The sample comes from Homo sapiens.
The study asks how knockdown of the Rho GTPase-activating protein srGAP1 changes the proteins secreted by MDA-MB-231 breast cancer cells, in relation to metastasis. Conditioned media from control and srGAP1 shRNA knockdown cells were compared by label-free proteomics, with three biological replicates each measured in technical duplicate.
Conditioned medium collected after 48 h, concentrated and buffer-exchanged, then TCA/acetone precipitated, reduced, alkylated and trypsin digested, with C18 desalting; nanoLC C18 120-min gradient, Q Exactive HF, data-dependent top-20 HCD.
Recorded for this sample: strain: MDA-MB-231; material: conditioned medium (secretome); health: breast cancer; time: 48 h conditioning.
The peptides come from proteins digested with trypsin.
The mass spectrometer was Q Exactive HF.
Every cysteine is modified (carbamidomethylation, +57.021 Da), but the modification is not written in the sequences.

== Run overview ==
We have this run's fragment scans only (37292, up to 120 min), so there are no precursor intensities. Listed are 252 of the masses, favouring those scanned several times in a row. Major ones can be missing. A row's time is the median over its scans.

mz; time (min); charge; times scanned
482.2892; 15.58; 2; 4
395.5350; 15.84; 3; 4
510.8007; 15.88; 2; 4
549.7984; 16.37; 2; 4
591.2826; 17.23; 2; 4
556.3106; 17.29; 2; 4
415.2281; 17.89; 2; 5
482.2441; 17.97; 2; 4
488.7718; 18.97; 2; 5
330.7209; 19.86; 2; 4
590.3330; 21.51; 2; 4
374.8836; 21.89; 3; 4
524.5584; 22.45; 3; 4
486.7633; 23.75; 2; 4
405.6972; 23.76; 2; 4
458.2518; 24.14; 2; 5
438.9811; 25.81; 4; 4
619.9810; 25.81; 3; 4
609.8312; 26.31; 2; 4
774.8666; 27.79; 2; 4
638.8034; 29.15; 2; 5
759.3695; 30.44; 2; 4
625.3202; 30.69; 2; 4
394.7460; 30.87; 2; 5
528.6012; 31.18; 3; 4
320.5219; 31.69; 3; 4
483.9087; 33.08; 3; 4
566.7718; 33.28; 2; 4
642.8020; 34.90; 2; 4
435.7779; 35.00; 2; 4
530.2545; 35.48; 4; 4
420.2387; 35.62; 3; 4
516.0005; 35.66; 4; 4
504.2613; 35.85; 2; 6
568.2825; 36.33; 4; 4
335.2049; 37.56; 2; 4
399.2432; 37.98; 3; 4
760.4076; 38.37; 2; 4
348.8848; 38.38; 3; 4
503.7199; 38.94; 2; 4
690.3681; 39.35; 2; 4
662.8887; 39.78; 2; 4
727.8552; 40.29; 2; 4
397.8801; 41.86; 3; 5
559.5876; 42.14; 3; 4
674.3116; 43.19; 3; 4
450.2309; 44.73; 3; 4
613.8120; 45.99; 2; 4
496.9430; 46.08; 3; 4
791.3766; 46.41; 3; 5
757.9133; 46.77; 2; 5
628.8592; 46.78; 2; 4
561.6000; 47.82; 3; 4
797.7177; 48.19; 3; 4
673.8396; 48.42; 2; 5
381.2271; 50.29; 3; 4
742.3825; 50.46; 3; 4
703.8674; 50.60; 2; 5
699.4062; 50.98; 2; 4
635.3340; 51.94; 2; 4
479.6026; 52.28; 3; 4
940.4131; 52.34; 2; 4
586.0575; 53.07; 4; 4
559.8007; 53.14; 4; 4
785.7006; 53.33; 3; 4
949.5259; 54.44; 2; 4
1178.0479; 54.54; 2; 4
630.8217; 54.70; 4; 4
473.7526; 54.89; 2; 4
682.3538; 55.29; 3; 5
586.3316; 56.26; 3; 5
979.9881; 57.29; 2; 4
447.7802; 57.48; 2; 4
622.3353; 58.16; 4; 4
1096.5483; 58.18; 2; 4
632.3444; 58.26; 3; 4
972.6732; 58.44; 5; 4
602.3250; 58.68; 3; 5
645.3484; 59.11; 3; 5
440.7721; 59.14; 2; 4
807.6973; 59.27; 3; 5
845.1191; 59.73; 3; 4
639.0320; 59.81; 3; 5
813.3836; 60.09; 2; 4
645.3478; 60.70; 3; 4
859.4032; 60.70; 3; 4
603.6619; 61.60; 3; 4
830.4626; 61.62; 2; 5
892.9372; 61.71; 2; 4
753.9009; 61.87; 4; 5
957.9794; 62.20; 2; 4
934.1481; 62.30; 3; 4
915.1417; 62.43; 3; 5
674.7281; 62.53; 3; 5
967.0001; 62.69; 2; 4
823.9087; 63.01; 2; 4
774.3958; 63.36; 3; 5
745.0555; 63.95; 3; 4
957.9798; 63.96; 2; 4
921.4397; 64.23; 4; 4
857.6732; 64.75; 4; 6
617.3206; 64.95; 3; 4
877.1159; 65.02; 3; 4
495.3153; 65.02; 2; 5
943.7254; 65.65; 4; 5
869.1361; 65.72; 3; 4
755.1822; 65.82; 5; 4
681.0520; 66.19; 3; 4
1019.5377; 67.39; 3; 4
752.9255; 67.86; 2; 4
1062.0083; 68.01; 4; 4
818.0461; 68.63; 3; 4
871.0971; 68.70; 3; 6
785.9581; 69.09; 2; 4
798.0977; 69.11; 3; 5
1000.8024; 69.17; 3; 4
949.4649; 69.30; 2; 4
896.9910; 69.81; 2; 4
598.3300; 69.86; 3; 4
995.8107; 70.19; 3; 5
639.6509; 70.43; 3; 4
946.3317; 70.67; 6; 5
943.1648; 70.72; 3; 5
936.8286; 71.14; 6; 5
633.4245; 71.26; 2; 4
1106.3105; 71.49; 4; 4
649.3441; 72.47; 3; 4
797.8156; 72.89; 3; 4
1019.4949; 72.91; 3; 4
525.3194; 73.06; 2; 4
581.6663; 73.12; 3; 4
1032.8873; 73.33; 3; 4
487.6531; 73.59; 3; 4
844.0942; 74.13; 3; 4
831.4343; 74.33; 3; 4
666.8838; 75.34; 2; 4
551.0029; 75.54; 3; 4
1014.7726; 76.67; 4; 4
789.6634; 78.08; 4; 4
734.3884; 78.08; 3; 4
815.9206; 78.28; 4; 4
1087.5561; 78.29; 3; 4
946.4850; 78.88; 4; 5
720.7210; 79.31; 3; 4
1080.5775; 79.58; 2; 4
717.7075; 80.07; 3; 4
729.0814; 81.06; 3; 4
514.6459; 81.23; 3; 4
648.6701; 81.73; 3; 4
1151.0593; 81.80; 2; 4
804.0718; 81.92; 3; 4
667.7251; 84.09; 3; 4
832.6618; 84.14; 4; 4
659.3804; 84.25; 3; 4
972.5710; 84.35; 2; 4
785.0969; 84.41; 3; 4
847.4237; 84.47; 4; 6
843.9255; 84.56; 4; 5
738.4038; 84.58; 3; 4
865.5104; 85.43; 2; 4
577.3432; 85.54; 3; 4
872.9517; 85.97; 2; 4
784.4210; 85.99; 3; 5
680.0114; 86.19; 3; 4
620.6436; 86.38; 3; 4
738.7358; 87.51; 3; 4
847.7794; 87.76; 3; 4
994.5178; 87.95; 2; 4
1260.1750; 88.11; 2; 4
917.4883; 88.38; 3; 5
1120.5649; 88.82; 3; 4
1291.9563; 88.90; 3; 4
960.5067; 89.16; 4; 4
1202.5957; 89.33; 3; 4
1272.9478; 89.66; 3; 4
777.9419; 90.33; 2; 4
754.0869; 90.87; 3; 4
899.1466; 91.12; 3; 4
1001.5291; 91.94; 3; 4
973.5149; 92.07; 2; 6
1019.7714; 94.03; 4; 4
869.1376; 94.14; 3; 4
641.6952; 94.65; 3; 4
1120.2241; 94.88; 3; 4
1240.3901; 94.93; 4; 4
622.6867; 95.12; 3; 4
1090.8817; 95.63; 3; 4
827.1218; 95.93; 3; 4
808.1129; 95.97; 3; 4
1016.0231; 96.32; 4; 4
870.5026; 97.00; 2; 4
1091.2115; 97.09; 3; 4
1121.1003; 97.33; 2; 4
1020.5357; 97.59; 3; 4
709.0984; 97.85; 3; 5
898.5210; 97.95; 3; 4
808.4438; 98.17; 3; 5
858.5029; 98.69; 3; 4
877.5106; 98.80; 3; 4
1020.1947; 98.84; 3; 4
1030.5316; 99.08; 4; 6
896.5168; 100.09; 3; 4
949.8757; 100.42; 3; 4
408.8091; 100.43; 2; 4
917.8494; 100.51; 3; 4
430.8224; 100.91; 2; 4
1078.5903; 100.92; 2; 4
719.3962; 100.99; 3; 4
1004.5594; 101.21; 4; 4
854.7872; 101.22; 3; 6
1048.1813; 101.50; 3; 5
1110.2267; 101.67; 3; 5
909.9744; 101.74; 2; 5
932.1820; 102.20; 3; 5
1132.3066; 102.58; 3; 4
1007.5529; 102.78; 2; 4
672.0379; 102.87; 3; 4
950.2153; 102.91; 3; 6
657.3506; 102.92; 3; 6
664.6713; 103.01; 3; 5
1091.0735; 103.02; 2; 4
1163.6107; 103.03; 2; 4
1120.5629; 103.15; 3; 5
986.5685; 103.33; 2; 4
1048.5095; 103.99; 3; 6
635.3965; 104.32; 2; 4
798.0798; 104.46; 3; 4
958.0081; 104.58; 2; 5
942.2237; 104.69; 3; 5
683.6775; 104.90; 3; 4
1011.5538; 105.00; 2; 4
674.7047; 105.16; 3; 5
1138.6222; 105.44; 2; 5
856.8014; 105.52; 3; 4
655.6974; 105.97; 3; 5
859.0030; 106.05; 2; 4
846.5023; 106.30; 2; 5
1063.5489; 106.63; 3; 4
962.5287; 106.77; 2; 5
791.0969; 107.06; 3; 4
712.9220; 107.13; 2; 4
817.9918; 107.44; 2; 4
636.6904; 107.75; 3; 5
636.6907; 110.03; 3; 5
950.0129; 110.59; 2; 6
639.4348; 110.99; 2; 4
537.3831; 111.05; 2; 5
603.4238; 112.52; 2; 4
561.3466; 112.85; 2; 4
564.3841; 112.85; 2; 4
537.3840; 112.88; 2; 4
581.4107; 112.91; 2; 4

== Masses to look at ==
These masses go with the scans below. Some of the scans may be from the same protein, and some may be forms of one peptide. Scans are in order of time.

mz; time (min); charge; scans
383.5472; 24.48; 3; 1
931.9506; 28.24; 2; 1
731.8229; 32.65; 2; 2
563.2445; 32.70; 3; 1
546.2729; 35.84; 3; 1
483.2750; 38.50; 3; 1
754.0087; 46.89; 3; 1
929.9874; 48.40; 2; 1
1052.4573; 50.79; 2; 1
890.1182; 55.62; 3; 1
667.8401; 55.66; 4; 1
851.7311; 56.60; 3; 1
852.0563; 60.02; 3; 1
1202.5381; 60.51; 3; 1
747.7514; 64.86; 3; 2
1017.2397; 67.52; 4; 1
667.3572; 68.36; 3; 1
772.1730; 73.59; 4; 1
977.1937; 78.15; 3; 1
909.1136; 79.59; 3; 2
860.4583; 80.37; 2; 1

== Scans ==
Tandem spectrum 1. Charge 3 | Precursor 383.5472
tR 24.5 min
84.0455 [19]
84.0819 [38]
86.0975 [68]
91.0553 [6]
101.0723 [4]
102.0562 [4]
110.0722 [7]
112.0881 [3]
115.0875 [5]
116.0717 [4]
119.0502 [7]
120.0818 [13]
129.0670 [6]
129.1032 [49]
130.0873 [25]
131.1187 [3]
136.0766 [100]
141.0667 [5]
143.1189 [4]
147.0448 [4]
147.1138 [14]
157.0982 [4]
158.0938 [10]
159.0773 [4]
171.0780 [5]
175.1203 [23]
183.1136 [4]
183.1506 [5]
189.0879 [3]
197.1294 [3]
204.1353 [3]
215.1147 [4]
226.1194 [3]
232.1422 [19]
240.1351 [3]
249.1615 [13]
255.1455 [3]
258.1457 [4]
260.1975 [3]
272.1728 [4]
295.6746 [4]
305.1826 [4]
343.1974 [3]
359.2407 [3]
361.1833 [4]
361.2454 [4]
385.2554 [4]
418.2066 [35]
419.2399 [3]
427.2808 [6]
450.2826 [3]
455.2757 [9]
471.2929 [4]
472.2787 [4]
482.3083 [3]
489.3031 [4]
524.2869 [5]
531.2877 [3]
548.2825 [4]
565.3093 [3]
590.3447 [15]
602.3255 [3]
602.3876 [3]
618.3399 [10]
Peak assignments: y1 +R = 175.1203; y2 +G = 232.1422; y3 +E = 361.1833; y4 +G = 418.2066; y5 +I = 531.2877; b5 = 455.2757; b6 +Y = 618.3399; y1-NH3 = 158.0938; y2-NH3 = 215.1147; a5 = 427.2808; a6 = 590.3447; internal GA-CO = 101.0723; internal GA = 129.0670; E-H2O immonium = 84.0455; L/I immonium = 86.0975; E immonium = 102.0562; R-NH3 immonium = 112.0881; Y immonium = 136.0766
Hits:
- LRGGAYIGEGR, probability 99%

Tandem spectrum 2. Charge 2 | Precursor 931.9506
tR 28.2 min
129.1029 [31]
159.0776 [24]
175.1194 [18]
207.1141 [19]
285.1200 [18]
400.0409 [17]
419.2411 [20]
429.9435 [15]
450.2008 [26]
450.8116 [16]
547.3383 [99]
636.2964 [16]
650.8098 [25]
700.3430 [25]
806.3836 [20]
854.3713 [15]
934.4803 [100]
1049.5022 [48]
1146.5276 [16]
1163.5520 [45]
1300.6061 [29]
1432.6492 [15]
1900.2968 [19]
Peak assignments: y4 = 547.3383; y8 = 934.4803; y9 +N[Deamidated] = 1049.5022; y10 +N = 1163.5520; y11 +H = 1300.6061; y11 2+ = 650.8098; b4 = 450.2008; b6 +IH = 700.3430; y1-H2O = 129.1029; y10-NH3 = 1146.5276; y14-NH3 2+ = 806.3836; a2 = 207.1141
Hits:
- FSSQIHNN[Deamidated]GQSDFRPK, probability 90%

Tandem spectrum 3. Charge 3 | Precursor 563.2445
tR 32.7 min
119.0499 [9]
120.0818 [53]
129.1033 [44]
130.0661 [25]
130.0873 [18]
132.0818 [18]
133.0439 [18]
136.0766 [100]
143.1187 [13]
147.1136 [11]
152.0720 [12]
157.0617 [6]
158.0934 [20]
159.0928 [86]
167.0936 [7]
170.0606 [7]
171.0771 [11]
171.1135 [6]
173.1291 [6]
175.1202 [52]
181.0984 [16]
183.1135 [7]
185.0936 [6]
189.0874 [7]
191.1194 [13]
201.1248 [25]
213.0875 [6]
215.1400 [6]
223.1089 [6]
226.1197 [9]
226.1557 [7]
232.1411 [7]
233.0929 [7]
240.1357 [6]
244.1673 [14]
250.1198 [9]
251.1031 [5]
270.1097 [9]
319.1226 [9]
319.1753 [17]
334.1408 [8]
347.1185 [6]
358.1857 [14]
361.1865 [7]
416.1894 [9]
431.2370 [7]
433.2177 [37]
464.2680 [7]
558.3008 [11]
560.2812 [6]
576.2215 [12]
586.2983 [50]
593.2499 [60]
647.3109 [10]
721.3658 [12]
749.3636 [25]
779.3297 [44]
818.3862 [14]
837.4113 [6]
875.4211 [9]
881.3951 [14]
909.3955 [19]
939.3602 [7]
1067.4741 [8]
Peak assignments: y1 +R = 175.1202; y2 +G = 232.1411; y3 +S = 319.1753; y4 +N = 433.2177; y5 +C = 593.2499; y6 +W = 779.3297; y7 +C = 939.3602; b3 +SNR = 358.1857; b5 +VE = 586.2983; b6 +Y = 749.3636; b7 +C = 909.3955; y1-NH3 = 158.0934; y4-NH3 = 416.1894; y5-NH3 = 576.2215; a5 = 558.3008; a6 = 721.3658; a7 = 881.3951; internal CW-CO = 319.1226; internal CW = 347.1185; C(cam) immonium = 133.0439; Y immonium = 136.0766; W immonium = 159.0928
Hits:
- SNRVEYCWCNSGR, probability 99%

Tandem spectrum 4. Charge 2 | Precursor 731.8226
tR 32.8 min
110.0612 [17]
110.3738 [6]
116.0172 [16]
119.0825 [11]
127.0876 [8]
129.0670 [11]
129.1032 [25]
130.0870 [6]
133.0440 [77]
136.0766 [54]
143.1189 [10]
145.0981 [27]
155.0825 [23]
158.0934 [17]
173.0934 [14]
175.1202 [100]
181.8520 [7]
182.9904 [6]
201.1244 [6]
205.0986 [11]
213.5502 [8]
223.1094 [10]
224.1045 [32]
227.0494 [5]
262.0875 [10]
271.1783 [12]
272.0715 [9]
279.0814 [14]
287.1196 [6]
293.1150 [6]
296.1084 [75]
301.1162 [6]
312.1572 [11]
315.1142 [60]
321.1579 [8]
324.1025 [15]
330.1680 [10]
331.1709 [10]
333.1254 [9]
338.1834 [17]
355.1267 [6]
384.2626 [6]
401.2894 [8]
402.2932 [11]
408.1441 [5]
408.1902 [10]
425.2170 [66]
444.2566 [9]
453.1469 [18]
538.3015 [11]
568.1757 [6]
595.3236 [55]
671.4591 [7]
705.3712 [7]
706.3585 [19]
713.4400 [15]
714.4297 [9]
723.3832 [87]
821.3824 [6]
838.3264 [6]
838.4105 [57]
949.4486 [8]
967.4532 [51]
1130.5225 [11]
Peak assignments: y1 +R = 175.1202; y2 +Y = 338.1834; y3 +S = 425.2170; y4 +I = 538.3015; y5 +G = 595.3236; y6 +Q = 723.3832; y7 +D = 838.4105; y8 +E = 967.4532; y9 +Y = 1130.5225; b2 +AT = 173.0934; b3 +C = 333.1254; y1-NH3 = 158.0934; y2-NH3 = 321.1579; y3-NH3 = 408.1902; y6-H2O = 705.3712; y6-NH3 = 706.3585; y7-NH3 = 821.3824; y8-H2O = 949.4486; b2-H2O = 155.0825; b3-H2O = 315.1142; a2 = 145.0981; internal IS = 201.1244; internal TC = 262.0875; internal YE = 293.1150; internal CY-CO = 296.1084; internal DQG = 301.1162; internal CY = 324.1025; internal YED = 408.1441; internal CYE = 453.1469; internal CYED = 568.1757; C(cam) immonium = 133.0440; Y immonium = 136.0766
Hits:
- ATCYEDQGISYR, probability 99%

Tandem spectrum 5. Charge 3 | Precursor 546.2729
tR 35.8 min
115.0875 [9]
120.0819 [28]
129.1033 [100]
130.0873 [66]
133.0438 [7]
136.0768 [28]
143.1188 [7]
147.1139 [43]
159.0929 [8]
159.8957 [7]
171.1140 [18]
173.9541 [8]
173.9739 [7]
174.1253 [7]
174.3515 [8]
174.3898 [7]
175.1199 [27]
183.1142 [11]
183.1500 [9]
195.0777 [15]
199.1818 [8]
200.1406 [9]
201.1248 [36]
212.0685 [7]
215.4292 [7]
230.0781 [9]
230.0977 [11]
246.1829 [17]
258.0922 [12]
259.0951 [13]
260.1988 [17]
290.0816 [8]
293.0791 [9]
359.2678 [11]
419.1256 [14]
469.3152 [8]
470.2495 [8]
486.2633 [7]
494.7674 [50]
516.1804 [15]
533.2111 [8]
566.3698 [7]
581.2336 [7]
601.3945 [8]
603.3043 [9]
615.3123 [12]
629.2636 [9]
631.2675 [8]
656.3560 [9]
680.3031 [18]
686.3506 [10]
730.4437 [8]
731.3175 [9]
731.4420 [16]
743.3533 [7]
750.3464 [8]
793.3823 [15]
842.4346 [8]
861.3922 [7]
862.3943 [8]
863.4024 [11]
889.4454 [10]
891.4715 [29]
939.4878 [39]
Peak assignments: y1 +K = 147.1139; y2 +L = 260.1988; y3 +V = 359.2678; y5 +CH = 656.3560; y6 +W = 842.4346; y7 +P = 939.4878; y7 2+ = 470.2495; y1-H2O = 129.1033; y1-NH3 = 130.0873; b2-NH3 = 195.0777; b7-H2O = 680.3031; b11-NH3 2+ = 631.2675; internal PWCH = 581.2336; internal PWCHVL = 793.3823; C(cam) immonium = 133.0438; W immonium = 159.0929
Hits:
- NPDGDAKPWCHVLK, probability 90%

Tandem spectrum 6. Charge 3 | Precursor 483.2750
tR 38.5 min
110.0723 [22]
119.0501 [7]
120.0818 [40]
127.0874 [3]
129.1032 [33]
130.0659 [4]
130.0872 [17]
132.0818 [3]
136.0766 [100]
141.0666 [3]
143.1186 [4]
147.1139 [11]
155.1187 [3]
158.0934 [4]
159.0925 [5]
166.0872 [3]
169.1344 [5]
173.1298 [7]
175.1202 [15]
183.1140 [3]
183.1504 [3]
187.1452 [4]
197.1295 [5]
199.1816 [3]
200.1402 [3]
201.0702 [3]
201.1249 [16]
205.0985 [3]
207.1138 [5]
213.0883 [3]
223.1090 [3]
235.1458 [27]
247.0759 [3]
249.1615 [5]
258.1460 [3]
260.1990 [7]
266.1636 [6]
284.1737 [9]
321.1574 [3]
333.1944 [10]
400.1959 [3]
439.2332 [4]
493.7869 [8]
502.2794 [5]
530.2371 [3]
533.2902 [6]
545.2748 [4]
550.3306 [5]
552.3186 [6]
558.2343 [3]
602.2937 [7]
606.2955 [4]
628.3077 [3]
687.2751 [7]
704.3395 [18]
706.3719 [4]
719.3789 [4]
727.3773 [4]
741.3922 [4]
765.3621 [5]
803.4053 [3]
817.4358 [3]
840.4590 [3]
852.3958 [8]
Peak assignments: y1 +K = 147.1139; y2 +L = 260.1990; y9 2+ = 493.7869; y10 2+ +I = 550.3306; b11 2+ = 545.2748; y1-H2O = 129.1032; y1-NH3 = 130.0872; a3 = 158.0934; internal GEGR = 400.1959; Y immonium = 136.0766
Hits:
- GGAYIGEGRVEVLK, probability 90%

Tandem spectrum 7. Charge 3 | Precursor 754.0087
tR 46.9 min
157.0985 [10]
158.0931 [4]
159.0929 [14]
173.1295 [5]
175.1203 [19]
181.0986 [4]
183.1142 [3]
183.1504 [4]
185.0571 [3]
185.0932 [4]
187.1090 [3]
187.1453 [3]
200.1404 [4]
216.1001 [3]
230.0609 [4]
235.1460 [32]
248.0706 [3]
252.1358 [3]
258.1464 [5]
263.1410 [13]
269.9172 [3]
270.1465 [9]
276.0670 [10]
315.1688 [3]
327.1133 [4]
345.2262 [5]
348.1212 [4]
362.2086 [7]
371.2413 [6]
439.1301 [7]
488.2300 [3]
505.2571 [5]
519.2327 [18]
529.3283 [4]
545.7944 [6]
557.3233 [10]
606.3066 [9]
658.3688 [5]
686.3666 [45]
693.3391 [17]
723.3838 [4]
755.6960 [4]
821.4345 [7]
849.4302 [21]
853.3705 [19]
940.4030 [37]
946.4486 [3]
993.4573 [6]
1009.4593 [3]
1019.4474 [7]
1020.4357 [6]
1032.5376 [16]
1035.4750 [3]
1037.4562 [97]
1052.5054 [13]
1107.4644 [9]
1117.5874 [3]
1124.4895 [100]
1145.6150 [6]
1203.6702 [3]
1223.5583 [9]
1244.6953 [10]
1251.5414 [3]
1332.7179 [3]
Peak assignments: y1 +R = 175.1203; y3 +GL = 345.2262; y4 +C = 505.2571; y5 +T = 606.3066; y6 +S = 693.3391; y7 +C = 853.3705; y8 +S = 940.4030; y9 +P = 1037.4562; y9 2+ = 519.2327; b3 +RLT = 371.2413; b4 +W = 557.3233; b5 +E = 686.3666; b6 +Y = 849.4302; b7 +C = 1009.4593; b8 +D = 1124.4895; b9 +V = 1223.5583; y1-NH3 = 158.0931; y4-NH3 = 488.2300; y9-H2O = 1019.4474; y9-NH3 = 1020.4357; b8-NH3 = 1107.4644; a4 = 529.3283; a5 = 658.3688; a6 = 821.4345; internal PS-CO = 157.0985; internal PS = 185.0932; internal SC-H2O = 230.0609; internal SC = 248.0706; internal CD = 276.0670; internal YCD = 439.1301; W immonium = 159.0929
Hits:
- RLTWEYCDVPSCSTCGLR, probability 99%

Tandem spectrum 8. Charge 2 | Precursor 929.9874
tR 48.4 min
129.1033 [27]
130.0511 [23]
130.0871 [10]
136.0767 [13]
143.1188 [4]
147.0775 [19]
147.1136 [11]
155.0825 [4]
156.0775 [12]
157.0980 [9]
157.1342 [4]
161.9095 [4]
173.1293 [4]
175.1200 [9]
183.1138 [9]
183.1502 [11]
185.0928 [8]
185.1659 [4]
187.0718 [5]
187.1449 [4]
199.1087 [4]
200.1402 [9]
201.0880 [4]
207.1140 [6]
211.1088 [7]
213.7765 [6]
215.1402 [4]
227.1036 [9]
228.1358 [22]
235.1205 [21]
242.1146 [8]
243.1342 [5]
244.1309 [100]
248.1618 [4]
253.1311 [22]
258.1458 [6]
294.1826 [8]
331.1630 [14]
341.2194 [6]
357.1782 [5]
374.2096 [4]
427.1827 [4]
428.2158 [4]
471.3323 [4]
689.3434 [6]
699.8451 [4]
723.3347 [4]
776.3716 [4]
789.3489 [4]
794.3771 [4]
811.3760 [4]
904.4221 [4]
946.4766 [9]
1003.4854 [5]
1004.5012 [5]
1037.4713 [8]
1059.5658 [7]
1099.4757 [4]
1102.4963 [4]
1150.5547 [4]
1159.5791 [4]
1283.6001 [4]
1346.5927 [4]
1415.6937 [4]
Peak assignments: y1 +Q = 147.0775; y2 +P = 244.1309; y3 +S = 331.1630; b5 = 689.3434; b6 +S = 776.3716; b8 +GL = 946.4766; b9 +L = 1059.5658; b12 +NNQ = 1415.6937; y1-NH3 = 130.0511; y2-NH3 = 227.1036; b12-NH3 2+ = 699.8451; internal SGL = 258.1458; internal LLN = 341.2194
Hits:
- KFEHFSGLLNNQLSPQ, probability 99%

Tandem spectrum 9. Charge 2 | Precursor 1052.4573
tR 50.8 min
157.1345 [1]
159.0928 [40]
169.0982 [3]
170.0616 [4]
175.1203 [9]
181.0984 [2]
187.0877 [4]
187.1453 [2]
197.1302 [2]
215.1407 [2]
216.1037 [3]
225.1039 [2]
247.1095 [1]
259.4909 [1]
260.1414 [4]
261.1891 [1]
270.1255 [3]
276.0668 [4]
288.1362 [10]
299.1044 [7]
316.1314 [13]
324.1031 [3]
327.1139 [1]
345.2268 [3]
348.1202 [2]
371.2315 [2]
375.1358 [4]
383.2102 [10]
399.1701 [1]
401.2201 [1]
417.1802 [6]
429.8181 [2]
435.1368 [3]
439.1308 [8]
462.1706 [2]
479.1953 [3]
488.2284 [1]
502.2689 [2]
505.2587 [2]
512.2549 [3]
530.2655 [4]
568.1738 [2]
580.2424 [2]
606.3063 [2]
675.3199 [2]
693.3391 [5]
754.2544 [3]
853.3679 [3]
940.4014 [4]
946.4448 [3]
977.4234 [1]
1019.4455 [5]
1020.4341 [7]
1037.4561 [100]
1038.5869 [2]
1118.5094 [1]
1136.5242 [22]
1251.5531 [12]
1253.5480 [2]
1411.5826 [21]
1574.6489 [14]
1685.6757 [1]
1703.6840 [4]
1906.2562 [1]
Compared with scan 7, the neutral mass is about 156.10 Da lighter. Shared peaks include scan 7's y1, y3, y4, y5, y6, y8 and y9. Moved by the same mass: that scan's b3 to 215.1407 (b2 here), b4 to 401.2201 (b3 here), b5 to 530.2655 (b4 here), b7 to 853.3679 (b6 here).
Peak assignments: y1 +R = 175.1203; y3 +GL = 345.2268; y4 +C = 505.2587; y5 +T = 606.3063; y6 +S = 693.3391; y8 +SC = 940.4014; y9 +P = 1037.4561; y10 +V = 1136.5242; y13 +YCD = 1574.6489; y14 +E = 1703.6840; b2 +LT = 215.1407; b3 +W = 401.2201; b4 +E = 530.2655; b6 +YC = 853.3679; b10 = 1251.5531; b11 +C = 1411.5826; y4-NH3 = 488.2284; y9-H2O = 1019.4455; y9-NH3 = 1020.4341; y10-H2O = 1118.5094; y14-H2O = 1685.6757; b2-H2O = 197.1302; b3-H2O = 383.2102; b4-H2O = 512.2549; b5-H2O = 675.3199; a2 = 187.1453; a4 = 502.2689; internal TW-CO = 260.1414; internal TW-H2O = 270.1255; internal CD = 276.0668; internal TW = 288.1362; internal WE = 316.1314; internal YC = 324.1031; internal CDV = 375.1358; internal TWE-H2O = 399.1701; internal TWE = 417.1802; internal YCD = 439.1308; internal WEY = 479.1953; internal EYCD = 568.1738; internal TWEY = 580.2424; W immonium = 159.0928
Hits:
- LTWEYCDVPSCSTCGLR, probability 99%

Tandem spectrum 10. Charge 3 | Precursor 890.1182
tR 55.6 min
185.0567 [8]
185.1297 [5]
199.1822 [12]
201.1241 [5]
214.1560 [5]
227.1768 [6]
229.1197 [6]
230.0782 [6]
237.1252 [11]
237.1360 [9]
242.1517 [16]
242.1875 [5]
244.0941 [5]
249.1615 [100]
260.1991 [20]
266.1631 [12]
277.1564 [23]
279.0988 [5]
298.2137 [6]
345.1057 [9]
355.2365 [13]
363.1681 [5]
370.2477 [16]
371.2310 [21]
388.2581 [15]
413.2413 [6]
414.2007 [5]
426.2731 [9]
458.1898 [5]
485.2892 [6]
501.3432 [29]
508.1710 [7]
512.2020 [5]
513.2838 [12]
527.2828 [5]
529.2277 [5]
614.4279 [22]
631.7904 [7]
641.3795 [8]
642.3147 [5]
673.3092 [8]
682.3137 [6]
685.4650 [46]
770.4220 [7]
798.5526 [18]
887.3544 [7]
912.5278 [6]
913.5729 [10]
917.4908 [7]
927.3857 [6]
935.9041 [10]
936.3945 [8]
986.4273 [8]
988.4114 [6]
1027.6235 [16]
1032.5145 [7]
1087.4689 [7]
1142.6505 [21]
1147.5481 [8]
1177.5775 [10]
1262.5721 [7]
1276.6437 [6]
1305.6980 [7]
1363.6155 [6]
Peak assignments: y2 +LK = 260.1991; y3 +Q = 388.2581; y4 +L = 501.3432; y5 +L = 614.4279; y6 +A = 685.4650; y7 +I = 798.5526; y8 +D = 913.5729; y9 +N = 1027.6235; y10 +D = 1142.6505; y11 +Y = 1305.6980; b2 +YI = 277.1564; b4 +VH = 513.2838; b5 +K = 641.3795; b6 +E = 770.4220; b7 +F = 917.4908; b8 +D = 1032.5145; b9 +D = 1147.5481; b10 +D = 1262.5721; b10 2+ = 631.7904; b11 +T = 1363.6155; b11 2+ = 682.3137; b15 2+ = 935.9041; y2-H2O = 242.1875; y3-H2O = 370.2477; y3-NH3 = 371.2310; b11-H2O 2+ = 673.3092; b15-NH3 2+ = 927.3857; a2 = 249.1615; a4 = 485.2892; internal IA = 185.1297; internal LL-CO = 199.1822; internal DI-CO = 201.1241; internal LQ-CO = 214.1560; internal LL = 227.1768; internal DI = 229.1197; internal DN = 230.0782; internal VH = 237.1360; internal LQ = 242.1517; internal HK = 266.1631; internal YD = 279.0988; internal IAL = 298.2137; internal DND = 345.1057; internal LLQ = 355.2365; internal DIAL = 413.2413; internal NDIA = 414.2007; internal ALLQ = 426.2731; internal DNDI = 458.1898; internal YDND = 508.1710
Hits:
- YIVHKEFDDDTYDNDIALLQLK, probability 99%

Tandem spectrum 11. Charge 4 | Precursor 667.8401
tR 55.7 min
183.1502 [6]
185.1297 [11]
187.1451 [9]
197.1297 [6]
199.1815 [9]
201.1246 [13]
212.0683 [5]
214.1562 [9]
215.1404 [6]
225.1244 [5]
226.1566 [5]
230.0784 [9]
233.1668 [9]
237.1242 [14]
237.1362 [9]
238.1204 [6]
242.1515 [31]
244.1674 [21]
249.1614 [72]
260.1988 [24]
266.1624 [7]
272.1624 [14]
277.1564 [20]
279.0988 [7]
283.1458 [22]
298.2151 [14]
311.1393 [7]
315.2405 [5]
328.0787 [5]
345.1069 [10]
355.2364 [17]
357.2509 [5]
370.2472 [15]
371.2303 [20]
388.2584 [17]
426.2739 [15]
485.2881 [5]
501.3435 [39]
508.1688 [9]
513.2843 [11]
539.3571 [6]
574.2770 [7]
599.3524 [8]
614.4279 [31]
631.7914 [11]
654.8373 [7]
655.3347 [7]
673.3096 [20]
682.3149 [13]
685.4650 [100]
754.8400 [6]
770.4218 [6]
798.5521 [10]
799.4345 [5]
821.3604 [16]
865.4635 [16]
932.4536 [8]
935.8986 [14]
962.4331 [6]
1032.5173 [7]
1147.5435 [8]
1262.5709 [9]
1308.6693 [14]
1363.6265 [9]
The same neutral mass as scan 10, in a different charge state and at about the same time. Shared peaks include scan 10's b11 2+, b15 2+, y2, y3, y4, y5, y6 and y7.
Peak assignments: y2 +LK = 260.1988; y3 +Q = 388.2584; y4 +L = 501.3435; y5 +L = 614.4279; y6 +A = 685.4650; y7 +I = 798.5521; b2 +YI = 277.1564; b4 +VH = 513.2843; b6 +KE = 770.4218; b8 +FD = 1032.5173; b9 +D = 1147.5435; b9 2+ = 574.2770; b10 +D = 1262.5709; b10 2+ = 631.7914; b11 +T = 1363.6265; b11 2+ = 682.3149; b13 2+ +YD = 821.3604; b15 2+ +ND = 935.8986; y3-H2O = 370.2472; y3-NH3 = 371.2303; b11-H2O 2+ = 673.3096; b12-H2O 2+ = 754.8400; a2 = 249.1614; a4 = 485.2881; internal IA = 185.1297; internal LQ-CO = 214.1562; internal DN = 230.0784; internal VH = 237.1362; internal LQ = 242.1515; internal HK = 266.1624; internal YD = 279.0988; internal IAL = 298.2151; internal DND = 345.1069; internal LLQ = 355.2364; internal ALLQ = 426.2739; internal YDND = 508.1688
Hits:
- YIVHKEFDDDTYDNDIALLQLK, probability 99%

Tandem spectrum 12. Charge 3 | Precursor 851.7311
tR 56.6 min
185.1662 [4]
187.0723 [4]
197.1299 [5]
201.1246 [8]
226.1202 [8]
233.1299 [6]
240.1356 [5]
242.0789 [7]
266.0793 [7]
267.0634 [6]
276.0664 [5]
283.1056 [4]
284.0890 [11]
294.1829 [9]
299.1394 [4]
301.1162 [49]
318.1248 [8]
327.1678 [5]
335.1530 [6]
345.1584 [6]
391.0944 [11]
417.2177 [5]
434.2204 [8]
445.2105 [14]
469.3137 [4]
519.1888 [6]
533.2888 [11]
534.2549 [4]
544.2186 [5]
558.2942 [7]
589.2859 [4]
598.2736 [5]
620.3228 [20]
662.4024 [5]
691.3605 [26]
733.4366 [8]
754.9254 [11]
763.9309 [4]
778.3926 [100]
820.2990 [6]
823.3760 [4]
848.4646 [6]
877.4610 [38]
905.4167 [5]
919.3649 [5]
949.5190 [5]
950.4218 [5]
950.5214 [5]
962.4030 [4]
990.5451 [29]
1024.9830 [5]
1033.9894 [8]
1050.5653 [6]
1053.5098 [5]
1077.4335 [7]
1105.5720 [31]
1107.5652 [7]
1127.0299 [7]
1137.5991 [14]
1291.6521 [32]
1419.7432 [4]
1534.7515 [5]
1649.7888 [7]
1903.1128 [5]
Peak assignments: y2 +CR = 335.1530; y3 +V = 434.2204; y4 +V = 533.2888; y5 +S = 620.3228; y6 +A = 691.3605; y7 +S = 778.3926; y8 +V = 877.4610; y9 +L = 990.5451; y10 +D = 1105.5720; y11 +W = 1291.6521; y12 +K = 1419.7432; y14 +DD = 1649.7888; y15 2+ +C = 905.4167; y18 2+ +GTV = 1033.9894; y19 2+ +W = 1127.0299; b3 +NGE = 301.1162; b5 +WG = 544.2186; y2-NH3 = 318.1248; y18-H2O 2+ = 1024.9830; b3-H2O = 283.1056; b3-NH3 = 284.0890; internal GE = 187.0723; internal TV = 201.1246; internal CD = 276.0664; internal WGT = 345.1584; internal CDD = 391.0944; internal CDDK = 519.1888
Hits:
- NGEWGTVCDDKWDLVSASVVCR, probability 99%

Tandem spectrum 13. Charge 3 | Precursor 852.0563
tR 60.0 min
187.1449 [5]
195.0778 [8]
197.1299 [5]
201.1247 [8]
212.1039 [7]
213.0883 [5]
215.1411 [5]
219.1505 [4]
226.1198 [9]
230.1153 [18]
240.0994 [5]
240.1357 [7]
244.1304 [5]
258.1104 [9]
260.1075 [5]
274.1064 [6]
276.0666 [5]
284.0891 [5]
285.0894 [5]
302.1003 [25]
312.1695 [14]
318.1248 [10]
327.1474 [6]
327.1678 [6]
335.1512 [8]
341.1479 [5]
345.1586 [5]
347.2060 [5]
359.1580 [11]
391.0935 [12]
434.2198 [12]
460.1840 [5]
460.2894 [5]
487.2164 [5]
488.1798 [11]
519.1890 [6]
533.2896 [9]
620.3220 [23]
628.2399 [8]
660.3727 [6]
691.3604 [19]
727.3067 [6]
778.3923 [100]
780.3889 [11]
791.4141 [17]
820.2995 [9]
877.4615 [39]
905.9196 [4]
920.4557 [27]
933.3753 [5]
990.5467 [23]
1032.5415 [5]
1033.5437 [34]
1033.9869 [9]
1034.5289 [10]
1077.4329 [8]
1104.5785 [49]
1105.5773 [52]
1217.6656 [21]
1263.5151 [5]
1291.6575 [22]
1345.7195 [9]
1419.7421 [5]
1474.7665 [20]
Against scan 12, the neutral mass is about 0.98 Da heavier. Recurring here: scan 12's y6, y7, y8, y9, y10, y11, y12 and y18 2+. Moved by the same mass: scan 12's b3 to 302.1003.
Peak assignments: y2 +CR = 335.1512; y3 +V = 434.2198; y4 +V = 533.2896; y5 +S = 620.3220; y6 +A = 691.3604; y7 +S = 778.3923; y8 +V = 877.4615; y9 +L = 990.5467; y10 +D = 1105.5773; y11 +W = 1291.6575; y12 +K = 1419.7421; y18 2+ = 1033.9869; b3 +N[Deamidated]GE = 302.1003; b4 +W = 488.1798; y2-NH3 = 318.1248; b3-H2O = 284.0891; b6-H2O = 628.2399; b7-H2O = 727.3067; a3 = 274.1064; a4 = 460.1840; internal TV = 201.1247; internal DK = 244.1304; internal VC = 260.1075; internal CD = 276.0666; internal WGT-H2O = 327.1474; internal WGT = 345.1586; internal DDK = 359.1580; internal CDD = 391.0935; internal CDDK = 519.1890
Hits:
- N[Deamidated]GEWGTVCDDKWDLVSASVVCR, probability 95%

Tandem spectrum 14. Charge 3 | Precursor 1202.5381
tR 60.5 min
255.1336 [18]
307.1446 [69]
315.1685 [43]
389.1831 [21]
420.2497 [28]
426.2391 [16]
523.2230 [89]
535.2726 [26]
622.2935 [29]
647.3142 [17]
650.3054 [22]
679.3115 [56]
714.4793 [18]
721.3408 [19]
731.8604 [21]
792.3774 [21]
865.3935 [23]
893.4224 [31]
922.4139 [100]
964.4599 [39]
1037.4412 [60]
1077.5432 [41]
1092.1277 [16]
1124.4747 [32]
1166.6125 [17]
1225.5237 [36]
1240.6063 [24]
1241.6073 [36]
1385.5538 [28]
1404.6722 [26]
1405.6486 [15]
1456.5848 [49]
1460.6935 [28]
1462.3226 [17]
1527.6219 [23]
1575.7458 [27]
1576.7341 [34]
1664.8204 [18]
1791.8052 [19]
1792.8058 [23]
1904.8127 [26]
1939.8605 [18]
Peak assignments: y2 +CK = 307.1446; y4 +TD = 523.2230; y5 +V = 622.2935; y6 +G = 679.3115; y7 +W = 865.3935; y8 +G = 922.4139; y9 +N[Deamidated] = 1037.4412; y10 +S = 1124.4747; y11 +T = 1225.5237; y12 +C = 1385.5538; y13 +A = 1456.5848; y14 +A = 1527.6219; b9-H2O = 964.4599; b10-H2O = 1077.5432
Hits:
- GEGPIWLDNLHCTGNEATLAACTSN[Deamidated]GWGVTDCK, probability 90%

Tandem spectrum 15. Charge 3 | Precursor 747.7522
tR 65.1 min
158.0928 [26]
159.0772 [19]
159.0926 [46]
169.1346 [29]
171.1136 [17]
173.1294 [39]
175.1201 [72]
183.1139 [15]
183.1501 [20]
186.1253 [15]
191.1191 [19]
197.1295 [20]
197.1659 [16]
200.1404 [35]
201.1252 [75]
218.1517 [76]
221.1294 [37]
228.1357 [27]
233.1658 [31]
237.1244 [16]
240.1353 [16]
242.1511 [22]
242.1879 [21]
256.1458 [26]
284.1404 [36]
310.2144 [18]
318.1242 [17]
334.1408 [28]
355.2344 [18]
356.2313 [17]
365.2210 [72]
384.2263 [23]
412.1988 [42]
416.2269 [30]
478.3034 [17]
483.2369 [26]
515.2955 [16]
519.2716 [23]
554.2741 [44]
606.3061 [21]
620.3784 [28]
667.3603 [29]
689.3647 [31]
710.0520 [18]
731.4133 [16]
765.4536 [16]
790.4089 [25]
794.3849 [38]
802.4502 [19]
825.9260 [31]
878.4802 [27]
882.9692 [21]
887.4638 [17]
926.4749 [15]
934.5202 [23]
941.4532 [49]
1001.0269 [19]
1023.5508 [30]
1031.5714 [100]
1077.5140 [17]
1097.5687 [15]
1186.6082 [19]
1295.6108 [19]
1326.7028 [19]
Peak assignments: y2 +AK = 218.1517; y3 +F = 365.2210; y3 2+ = 183.1139; y4 +I = 478.3034; y6 +AA = 620.3784; y8 +WQ = 934.5202; y9 +P = 1031.5714; y12 +ASH = 1326.7028; y20 3+ = 710.0520; b2 +IK = 242.1879; b4 +GG = 356.2313; b8 = 802.4502; y2-H2O = 200.1404; y2-NH3 = 201.1252; y7-NH3 = 731.4133; internal GGL = 228.1357; internal FAD = 334.1408; internal QAAI = 384.2263; internal PWQ = 412.1988; internal PWQA = 483.2369; internal PWQAA = 554.2741; internal PWQAAI = 667.3603; W immonium = 159.0926
Hits:
- IKGGLFADIASHPWQAAIFAK, probability 99%

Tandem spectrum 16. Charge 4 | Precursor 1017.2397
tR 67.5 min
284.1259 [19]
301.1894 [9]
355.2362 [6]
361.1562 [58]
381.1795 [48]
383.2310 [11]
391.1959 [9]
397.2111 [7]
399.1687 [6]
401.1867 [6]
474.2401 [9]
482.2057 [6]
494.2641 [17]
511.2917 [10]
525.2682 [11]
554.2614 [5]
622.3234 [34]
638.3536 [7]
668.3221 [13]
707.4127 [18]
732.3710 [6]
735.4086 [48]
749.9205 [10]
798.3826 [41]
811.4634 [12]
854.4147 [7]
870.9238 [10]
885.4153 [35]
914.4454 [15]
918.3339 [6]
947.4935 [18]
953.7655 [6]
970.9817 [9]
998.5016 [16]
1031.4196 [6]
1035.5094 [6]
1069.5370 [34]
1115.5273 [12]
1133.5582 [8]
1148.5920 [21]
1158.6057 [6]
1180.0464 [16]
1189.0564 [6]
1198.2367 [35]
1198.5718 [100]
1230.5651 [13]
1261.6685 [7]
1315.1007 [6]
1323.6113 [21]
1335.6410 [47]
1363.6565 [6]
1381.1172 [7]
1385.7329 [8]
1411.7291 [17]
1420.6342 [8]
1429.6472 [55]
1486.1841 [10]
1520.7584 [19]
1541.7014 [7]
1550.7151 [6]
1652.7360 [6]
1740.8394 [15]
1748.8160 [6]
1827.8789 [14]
Peak assignments: y3 +SER = 391.1959; y4 +Y = 554.2614; y6 +PF = 798.3826; y7 +S = 885.4153; y8 +L = 998.5016; y9 +A = 1069.5370; y10 +E = 1198.5718; y11 +H = 1335.6410; y11 2+ = 668.3221; y12 2+ +K = 732.3710; y13 +G = 1520.7584; y15 +GY = 1740.8394; y15 2+ = 870.9238; y16 +S = 1827.8789; y16 2+ = 914.4454; y17 2+ +L = 970.9817; y18 2+ +E = 1035.5094; y19 2+ +C = 1115.5273; y20 2+ +E = 1180.0464; y21 2+ +T = 1230.5651; y22 2+ +W = 1323.6113; y23 2+ +D = 1381.1172; y24 2+ +P = 1429.6472; y25 2+ +L = 1486.1841; y31 3+ = 1198.2367; b3 +TVC = 361.1562; b4 +L = 474.2401; b8 = 854.4147; y22-NH3 2+ = 1315.1007; y24-H2O 2+ = 1420.6342; y26-NH3 2+ = 1541.7014; internal PAD = 284.1259; internal LQL = 355.2362; internal PPAD = 381.1795; internal PADL = 397.2111; internal PDW = 399.1687; internal PPADL = 494.2641; internal PADLQ = 525.2682; internal PPADLQ = 622.3234; internal PADLQL = 638.3536
Hits:
- TVCLPPADLQLPDWTECELSGYGKHEALSPFYSER, probability 99%

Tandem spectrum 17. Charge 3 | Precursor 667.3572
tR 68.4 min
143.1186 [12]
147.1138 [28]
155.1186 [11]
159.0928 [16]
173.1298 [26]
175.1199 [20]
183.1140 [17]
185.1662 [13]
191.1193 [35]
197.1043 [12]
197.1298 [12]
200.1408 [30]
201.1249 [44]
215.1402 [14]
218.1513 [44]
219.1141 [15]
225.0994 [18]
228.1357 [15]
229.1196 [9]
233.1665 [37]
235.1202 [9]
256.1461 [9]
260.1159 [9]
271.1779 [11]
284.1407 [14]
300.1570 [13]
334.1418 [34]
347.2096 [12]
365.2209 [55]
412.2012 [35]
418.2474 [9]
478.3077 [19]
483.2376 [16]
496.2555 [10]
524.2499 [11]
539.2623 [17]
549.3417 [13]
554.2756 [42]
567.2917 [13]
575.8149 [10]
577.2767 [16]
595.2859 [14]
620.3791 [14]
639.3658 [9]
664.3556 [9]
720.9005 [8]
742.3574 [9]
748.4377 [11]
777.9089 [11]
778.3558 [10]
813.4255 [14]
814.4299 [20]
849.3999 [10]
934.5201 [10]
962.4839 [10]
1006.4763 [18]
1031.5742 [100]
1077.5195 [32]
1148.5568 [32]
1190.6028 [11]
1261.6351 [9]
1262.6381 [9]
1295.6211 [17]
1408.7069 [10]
Relative to scan 15, this peptide measures about 241.18 Da lighter. The peaks in common include that scan's y2, y3, y3 2+, y4, y6, y8 and y9.
Peak assignments: y1 +K = 147.1138; y2 +A = 218.1513; y3 +F = 365.2209; y3 2+ = 183.1140; y4 +I = 478.3077; y5 +A = 549.3417; y6 +A = 620.3791; y7 +Q = 748.4377; y8 +W = 934.5201; y9 +P = 1031.5742; y14 2+ = 777.9089; y15 2+ +A = 813.4255; b3 +GGL = 228.1357; y2-NH3 = 201.1249; y3-H2O = 347.2096; a3 = 200.1408; internal ADI = 300.1570; internal FAD = 334.1418; internal PWQ = 412.2012; internal PWQA = 483.2376; internal PWQAA = 554.2756; W immonium = 159.0928
Hits:
- GGLFADIASHPWQAAIFAK, probability 99%

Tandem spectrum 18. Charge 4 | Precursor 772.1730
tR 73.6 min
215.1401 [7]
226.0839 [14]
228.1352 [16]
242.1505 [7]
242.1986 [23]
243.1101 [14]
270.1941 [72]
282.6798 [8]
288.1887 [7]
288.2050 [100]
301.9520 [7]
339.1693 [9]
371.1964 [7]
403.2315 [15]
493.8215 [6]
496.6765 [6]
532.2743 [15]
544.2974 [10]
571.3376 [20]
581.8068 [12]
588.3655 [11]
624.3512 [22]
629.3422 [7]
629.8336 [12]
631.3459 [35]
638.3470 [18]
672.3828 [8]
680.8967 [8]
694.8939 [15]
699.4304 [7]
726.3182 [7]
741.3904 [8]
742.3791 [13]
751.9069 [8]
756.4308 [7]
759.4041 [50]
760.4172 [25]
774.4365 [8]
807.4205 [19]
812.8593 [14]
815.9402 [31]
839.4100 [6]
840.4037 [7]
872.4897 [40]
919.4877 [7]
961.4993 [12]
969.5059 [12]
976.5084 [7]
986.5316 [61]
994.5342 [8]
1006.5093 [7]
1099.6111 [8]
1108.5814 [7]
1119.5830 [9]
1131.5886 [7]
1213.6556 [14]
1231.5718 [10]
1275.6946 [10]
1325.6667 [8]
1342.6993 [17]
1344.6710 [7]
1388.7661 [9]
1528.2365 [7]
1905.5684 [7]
Peak assignments: y2 +IR = 288.2050; y3 +D = 403.2315; y4 +E = 532.2743; y5 +V = 631.3459; y6 +Q = 759.4041; y7 +I = 872.4897; y8 +N = 986.5316; y9 +L = 1099.6111; y10 +N = 1213.6556; y11 +E = 1342.6993; b2 +RI = 270.1941; b5 +PGF = 571.3376; b6 +K = 699.4304; b10 2+ = 581.8068; b11 +L = 1275.6946; b11 2+ = 638.3470; b12 +I = 1388.7661; b12 2+ = 694.8939; b13 2+ +N = 751.9069; b14 2+ +Q = 815.9402; b14 3+ = 544.2974; y6-H2O = 741.3904; y6-NH3 = 742.3791; y6-H2O 2+ = 371.1964; y8-NH3 = 969.5059; y11-NH3 = 1325.6667; b11-H2O 2+ = 629.3422; b11-NH3 2+ = 629.8336; b14-NH3 2+ = 807.4205; a2 = 242.1986; internal IN = 228.1352; internal QI = 242.1505; internal NQ = 243.1101
Hits:
- RIPGFKFDNSLINQIENLNIQVEDIR, probability 99%

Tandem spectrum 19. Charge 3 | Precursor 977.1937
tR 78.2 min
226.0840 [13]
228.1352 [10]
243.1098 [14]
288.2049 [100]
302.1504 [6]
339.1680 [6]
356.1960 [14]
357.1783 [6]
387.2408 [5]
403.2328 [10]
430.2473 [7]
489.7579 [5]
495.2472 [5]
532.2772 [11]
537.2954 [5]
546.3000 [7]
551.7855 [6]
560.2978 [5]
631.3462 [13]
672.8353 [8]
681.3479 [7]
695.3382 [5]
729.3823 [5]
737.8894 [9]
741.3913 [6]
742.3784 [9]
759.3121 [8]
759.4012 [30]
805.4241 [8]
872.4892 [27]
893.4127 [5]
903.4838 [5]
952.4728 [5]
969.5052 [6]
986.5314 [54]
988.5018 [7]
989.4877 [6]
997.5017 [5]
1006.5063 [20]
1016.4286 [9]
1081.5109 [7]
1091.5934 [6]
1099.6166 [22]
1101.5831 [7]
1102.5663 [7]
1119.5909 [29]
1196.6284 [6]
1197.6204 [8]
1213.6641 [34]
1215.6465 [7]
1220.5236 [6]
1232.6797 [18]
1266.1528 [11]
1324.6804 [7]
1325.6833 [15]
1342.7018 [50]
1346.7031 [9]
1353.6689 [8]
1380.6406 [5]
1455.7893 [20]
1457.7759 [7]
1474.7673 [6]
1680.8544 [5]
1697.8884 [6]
Against scan 18, this peptide measures about 156.10 Da lighter. The peaks in common include scan 18's y4, y5, y6, y7, y8, y9, y10 and y11. Shifted by that mass, divided by the ion's charge: that scan's b11 to 1119.5909 (b10 here), b11 2+ to 560.2978 (b10 2+ here), b12 to 1232.6797 (b11 here), b14 2+ to 737.8894 (b13 2+ here).
Peak assignments: y2 +IR = 288.2049; y3 +D = 403.2328; y4 +E = 532.2772; y5 +V = 631.3462; y6 +Q = 759.4012; y7 +I = 872.4892; y8 +N = 986.5314; y9 +L = 1099.6166; y10 +N = 1213.6641; y11 +E = 1342.7018; y12 +I = 1455.7893; y14 +NQ = 1697.8884; b7 = 805.4241; b9 +NS = 1006.5063; b10 +L = 1119.5909; b10 2+ = 560.2978; b11 +I = 1232.6797; b12 +N = 1346.7031; b13 +Q = 1474.7673; b13 2+ = 737.8894; y6-H2O = 741.3913; y6-NH3 = 742.3784; y8-NH3 = 969.5052; y10-NH3 = 1196.6284; y11-H2O = 1324.6804; y11-NH3 = 1325.6833; y14-NH3 = 1680.8544; b9-H2O = 988.5018; b9-NH3 = 989.4877; b9-NH3 2+ = 495.2472; b10-H2O = 1101.5831; b10-NH3 = 1102.5663; b10-NH3 2+ = 551.7855; b11-NH3 = 1215.6465; b13-NH3 2+ = 729.3823; a10 = 1091.5934; internal IN = 228.1352; internal NQ = 243.1098; internal PGF = 302.1504; internal IEN-H2O = 339.1680; internal INQ = 356.1960; internal IEN = 357.1783; internal PGFK = 430.2473
Hits:
- IPGFKFDNSLINQIENLNIQVEDIR, probability 99%

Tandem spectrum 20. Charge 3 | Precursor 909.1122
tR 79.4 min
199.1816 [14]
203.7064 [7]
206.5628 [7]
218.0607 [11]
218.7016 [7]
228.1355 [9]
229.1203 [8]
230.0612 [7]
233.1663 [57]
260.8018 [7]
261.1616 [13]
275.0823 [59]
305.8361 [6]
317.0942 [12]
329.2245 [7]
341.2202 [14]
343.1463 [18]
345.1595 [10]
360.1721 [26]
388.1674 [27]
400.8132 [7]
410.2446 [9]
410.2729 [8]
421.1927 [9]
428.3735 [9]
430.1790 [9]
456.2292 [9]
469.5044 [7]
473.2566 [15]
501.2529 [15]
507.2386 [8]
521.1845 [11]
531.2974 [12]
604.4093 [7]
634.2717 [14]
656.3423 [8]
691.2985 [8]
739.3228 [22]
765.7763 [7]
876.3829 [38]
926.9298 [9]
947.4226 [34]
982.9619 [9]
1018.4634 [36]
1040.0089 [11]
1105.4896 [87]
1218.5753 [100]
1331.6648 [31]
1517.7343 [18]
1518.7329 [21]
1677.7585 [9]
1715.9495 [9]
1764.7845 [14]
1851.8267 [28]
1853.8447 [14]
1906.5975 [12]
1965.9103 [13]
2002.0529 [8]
Peak assignments: y5 = 739.3228; y6 +H = 876.3829; y7 +A = 947.4226; y8 +A = 1018.4634; y9 +S = 1105.4896; y10 +L = 1218.5753; y11 +I = 1331.6648; y12 +W = 1517.7343; y13 +C = 1677.7585; y14 +S = 1764.7845; y15 +S = 1851.8267; y16 2+ +I = 982.9619; b2 +FL = 261.1616; b3 +C = 421.1927; y6-NH3 2+ = 430.1790; a2 = 233.1663; internal CG = 218.0607; internal GGI = 228.1355; internal CGG = 275.0823; internal GGIL = 341.2202; internal LCGG = 388.1674; internal SSCW = 521.1845; y12 isotope = 1518.7329
Hits:
- FLCGGILISSCWILSAAHCFQER, probability 99%

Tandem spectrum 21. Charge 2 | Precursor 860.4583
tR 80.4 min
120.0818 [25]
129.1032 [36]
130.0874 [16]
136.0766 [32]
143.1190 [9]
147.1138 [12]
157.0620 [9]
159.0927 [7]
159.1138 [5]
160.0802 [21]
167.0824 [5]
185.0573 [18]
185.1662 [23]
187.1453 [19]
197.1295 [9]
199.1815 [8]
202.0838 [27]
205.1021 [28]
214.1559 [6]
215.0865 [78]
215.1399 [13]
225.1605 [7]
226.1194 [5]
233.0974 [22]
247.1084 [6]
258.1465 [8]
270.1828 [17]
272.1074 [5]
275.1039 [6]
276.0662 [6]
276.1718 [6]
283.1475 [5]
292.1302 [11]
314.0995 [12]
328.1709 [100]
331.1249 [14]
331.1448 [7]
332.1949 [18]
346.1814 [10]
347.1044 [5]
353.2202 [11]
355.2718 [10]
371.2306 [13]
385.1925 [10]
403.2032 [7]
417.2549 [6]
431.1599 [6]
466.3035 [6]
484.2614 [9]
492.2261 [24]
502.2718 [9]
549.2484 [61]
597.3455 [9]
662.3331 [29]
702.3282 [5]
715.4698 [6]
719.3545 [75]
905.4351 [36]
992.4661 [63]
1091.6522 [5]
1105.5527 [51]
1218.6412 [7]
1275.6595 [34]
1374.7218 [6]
Peak assignments: y1 +K = 147.1138; y3 +GQ = 332.1949; y4 +C = 492.2261; y5 +G = 549.2484; y6 +L = 662.3331; y7 +G = 719.3545; y8 +W = 905.4351; y9 +S = 992.4661; y10 +I = 1105.5527; y11 +I = 1218.6412; y12 +G = 1275.6595; y13 +V = 1374.7218; b2 +MT = 233.0974; b3 +L = 346.1814; b5 +VG = 502.2718; y1-H2O = 129.1032; y1-NH3 = 130.0874; y2-NH3 = 258.1465; y7-NH3 = 702.3282; b2-H2O = 215.0865; b3-H2O = 328.1709; b5-H2O = 484.2614; b6-H2O = 597.3455; a2 = 205.1021; internal TL-CO = 187.1453; internal TL-H2O = 197.1295; internal TL = 215.1399; internal LVG = 270.1828; internal SWG = 331.1448; internal TLVG = 371.2306; W immonium = 159.0927
Hits:
- MTLVGIISWGLGCGQK, probability 99%

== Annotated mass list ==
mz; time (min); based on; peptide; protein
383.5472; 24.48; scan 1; LRGGAYIGEGR; LOXL2
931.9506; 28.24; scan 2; FSSQIHNN[Deamidated]GQSDFRPK; LOXL2
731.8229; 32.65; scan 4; ATCYEDQGISYR; PLAT
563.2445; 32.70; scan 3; SNRVEYCWCNSGR; PLAT
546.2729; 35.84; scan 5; NPDGDAKPWCHVLK; PLAT
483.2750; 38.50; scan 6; GGAYIGEGRVEVLK; LOXL2
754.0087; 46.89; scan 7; RLTWEYCDVPSCSTCGLR; PLAT
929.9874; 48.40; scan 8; KFEHFSGLLNNQLSPQ; LOXL2
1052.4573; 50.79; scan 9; LTWEYCDVPSCSTCGLR; PLAT
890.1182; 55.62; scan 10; YIVHKEFDDDTYDNDIALLQLK; PLAT
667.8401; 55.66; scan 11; YIVHKEFDDDTYDNDIALLQLK; PLAT
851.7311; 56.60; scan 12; NGEWGTVCDDKWDLVSASVVCR; LOXL2
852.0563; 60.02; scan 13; N[Deamidated]GEWGTVCDDKWDLVSASVVCR; LOXL2
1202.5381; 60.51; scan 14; GEGPIWLDNLHCTGNEATLAACTSN[Deamidated]GWGVTDCK; LOXL2
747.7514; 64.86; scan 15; IKGGLFADIASHPWQAAIFAK; PLAT
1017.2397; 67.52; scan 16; TVCLPPADLQLPDWTECELSGYGKHEALSPFYSER; PLAT
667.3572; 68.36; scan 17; GGLFADIASHPWQAAIFAK; PLAT
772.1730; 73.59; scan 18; RIPGFKFDNSLINQIENLNIQVEDIR; LOXL2
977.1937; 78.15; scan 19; IPGFKFDNSLINQIENLNIQVEDIR; LOXL2
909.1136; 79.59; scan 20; FLCGGILISSCWILSAAHCFQER; PLAT
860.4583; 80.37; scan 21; MTLVGIISWGLGCGQK; PLAT

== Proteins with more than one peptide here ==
- Scans 1, 2, 6, 8, 12, 13, 14, 18 and 19: 8 peptides of Lysyl oxidase homolog 2 (LOXL2, Q9Y4K0). These scans cover residues 117-149, 162-187, 328-365, 599-614 and 759-774 of its 774 residues.
- Scans 3, 4, 5, 7, 9, 10, 11, 15, 16, 17, 20 and 21: 11 peptides of Tissue-type plasminogen activator (PLAT, P00750). These scans cover residues 63-75, 125-136, 269-282, 285-302, 311-331, 340-362, 392-413, 428-462 and 525-540 of its 562 residues.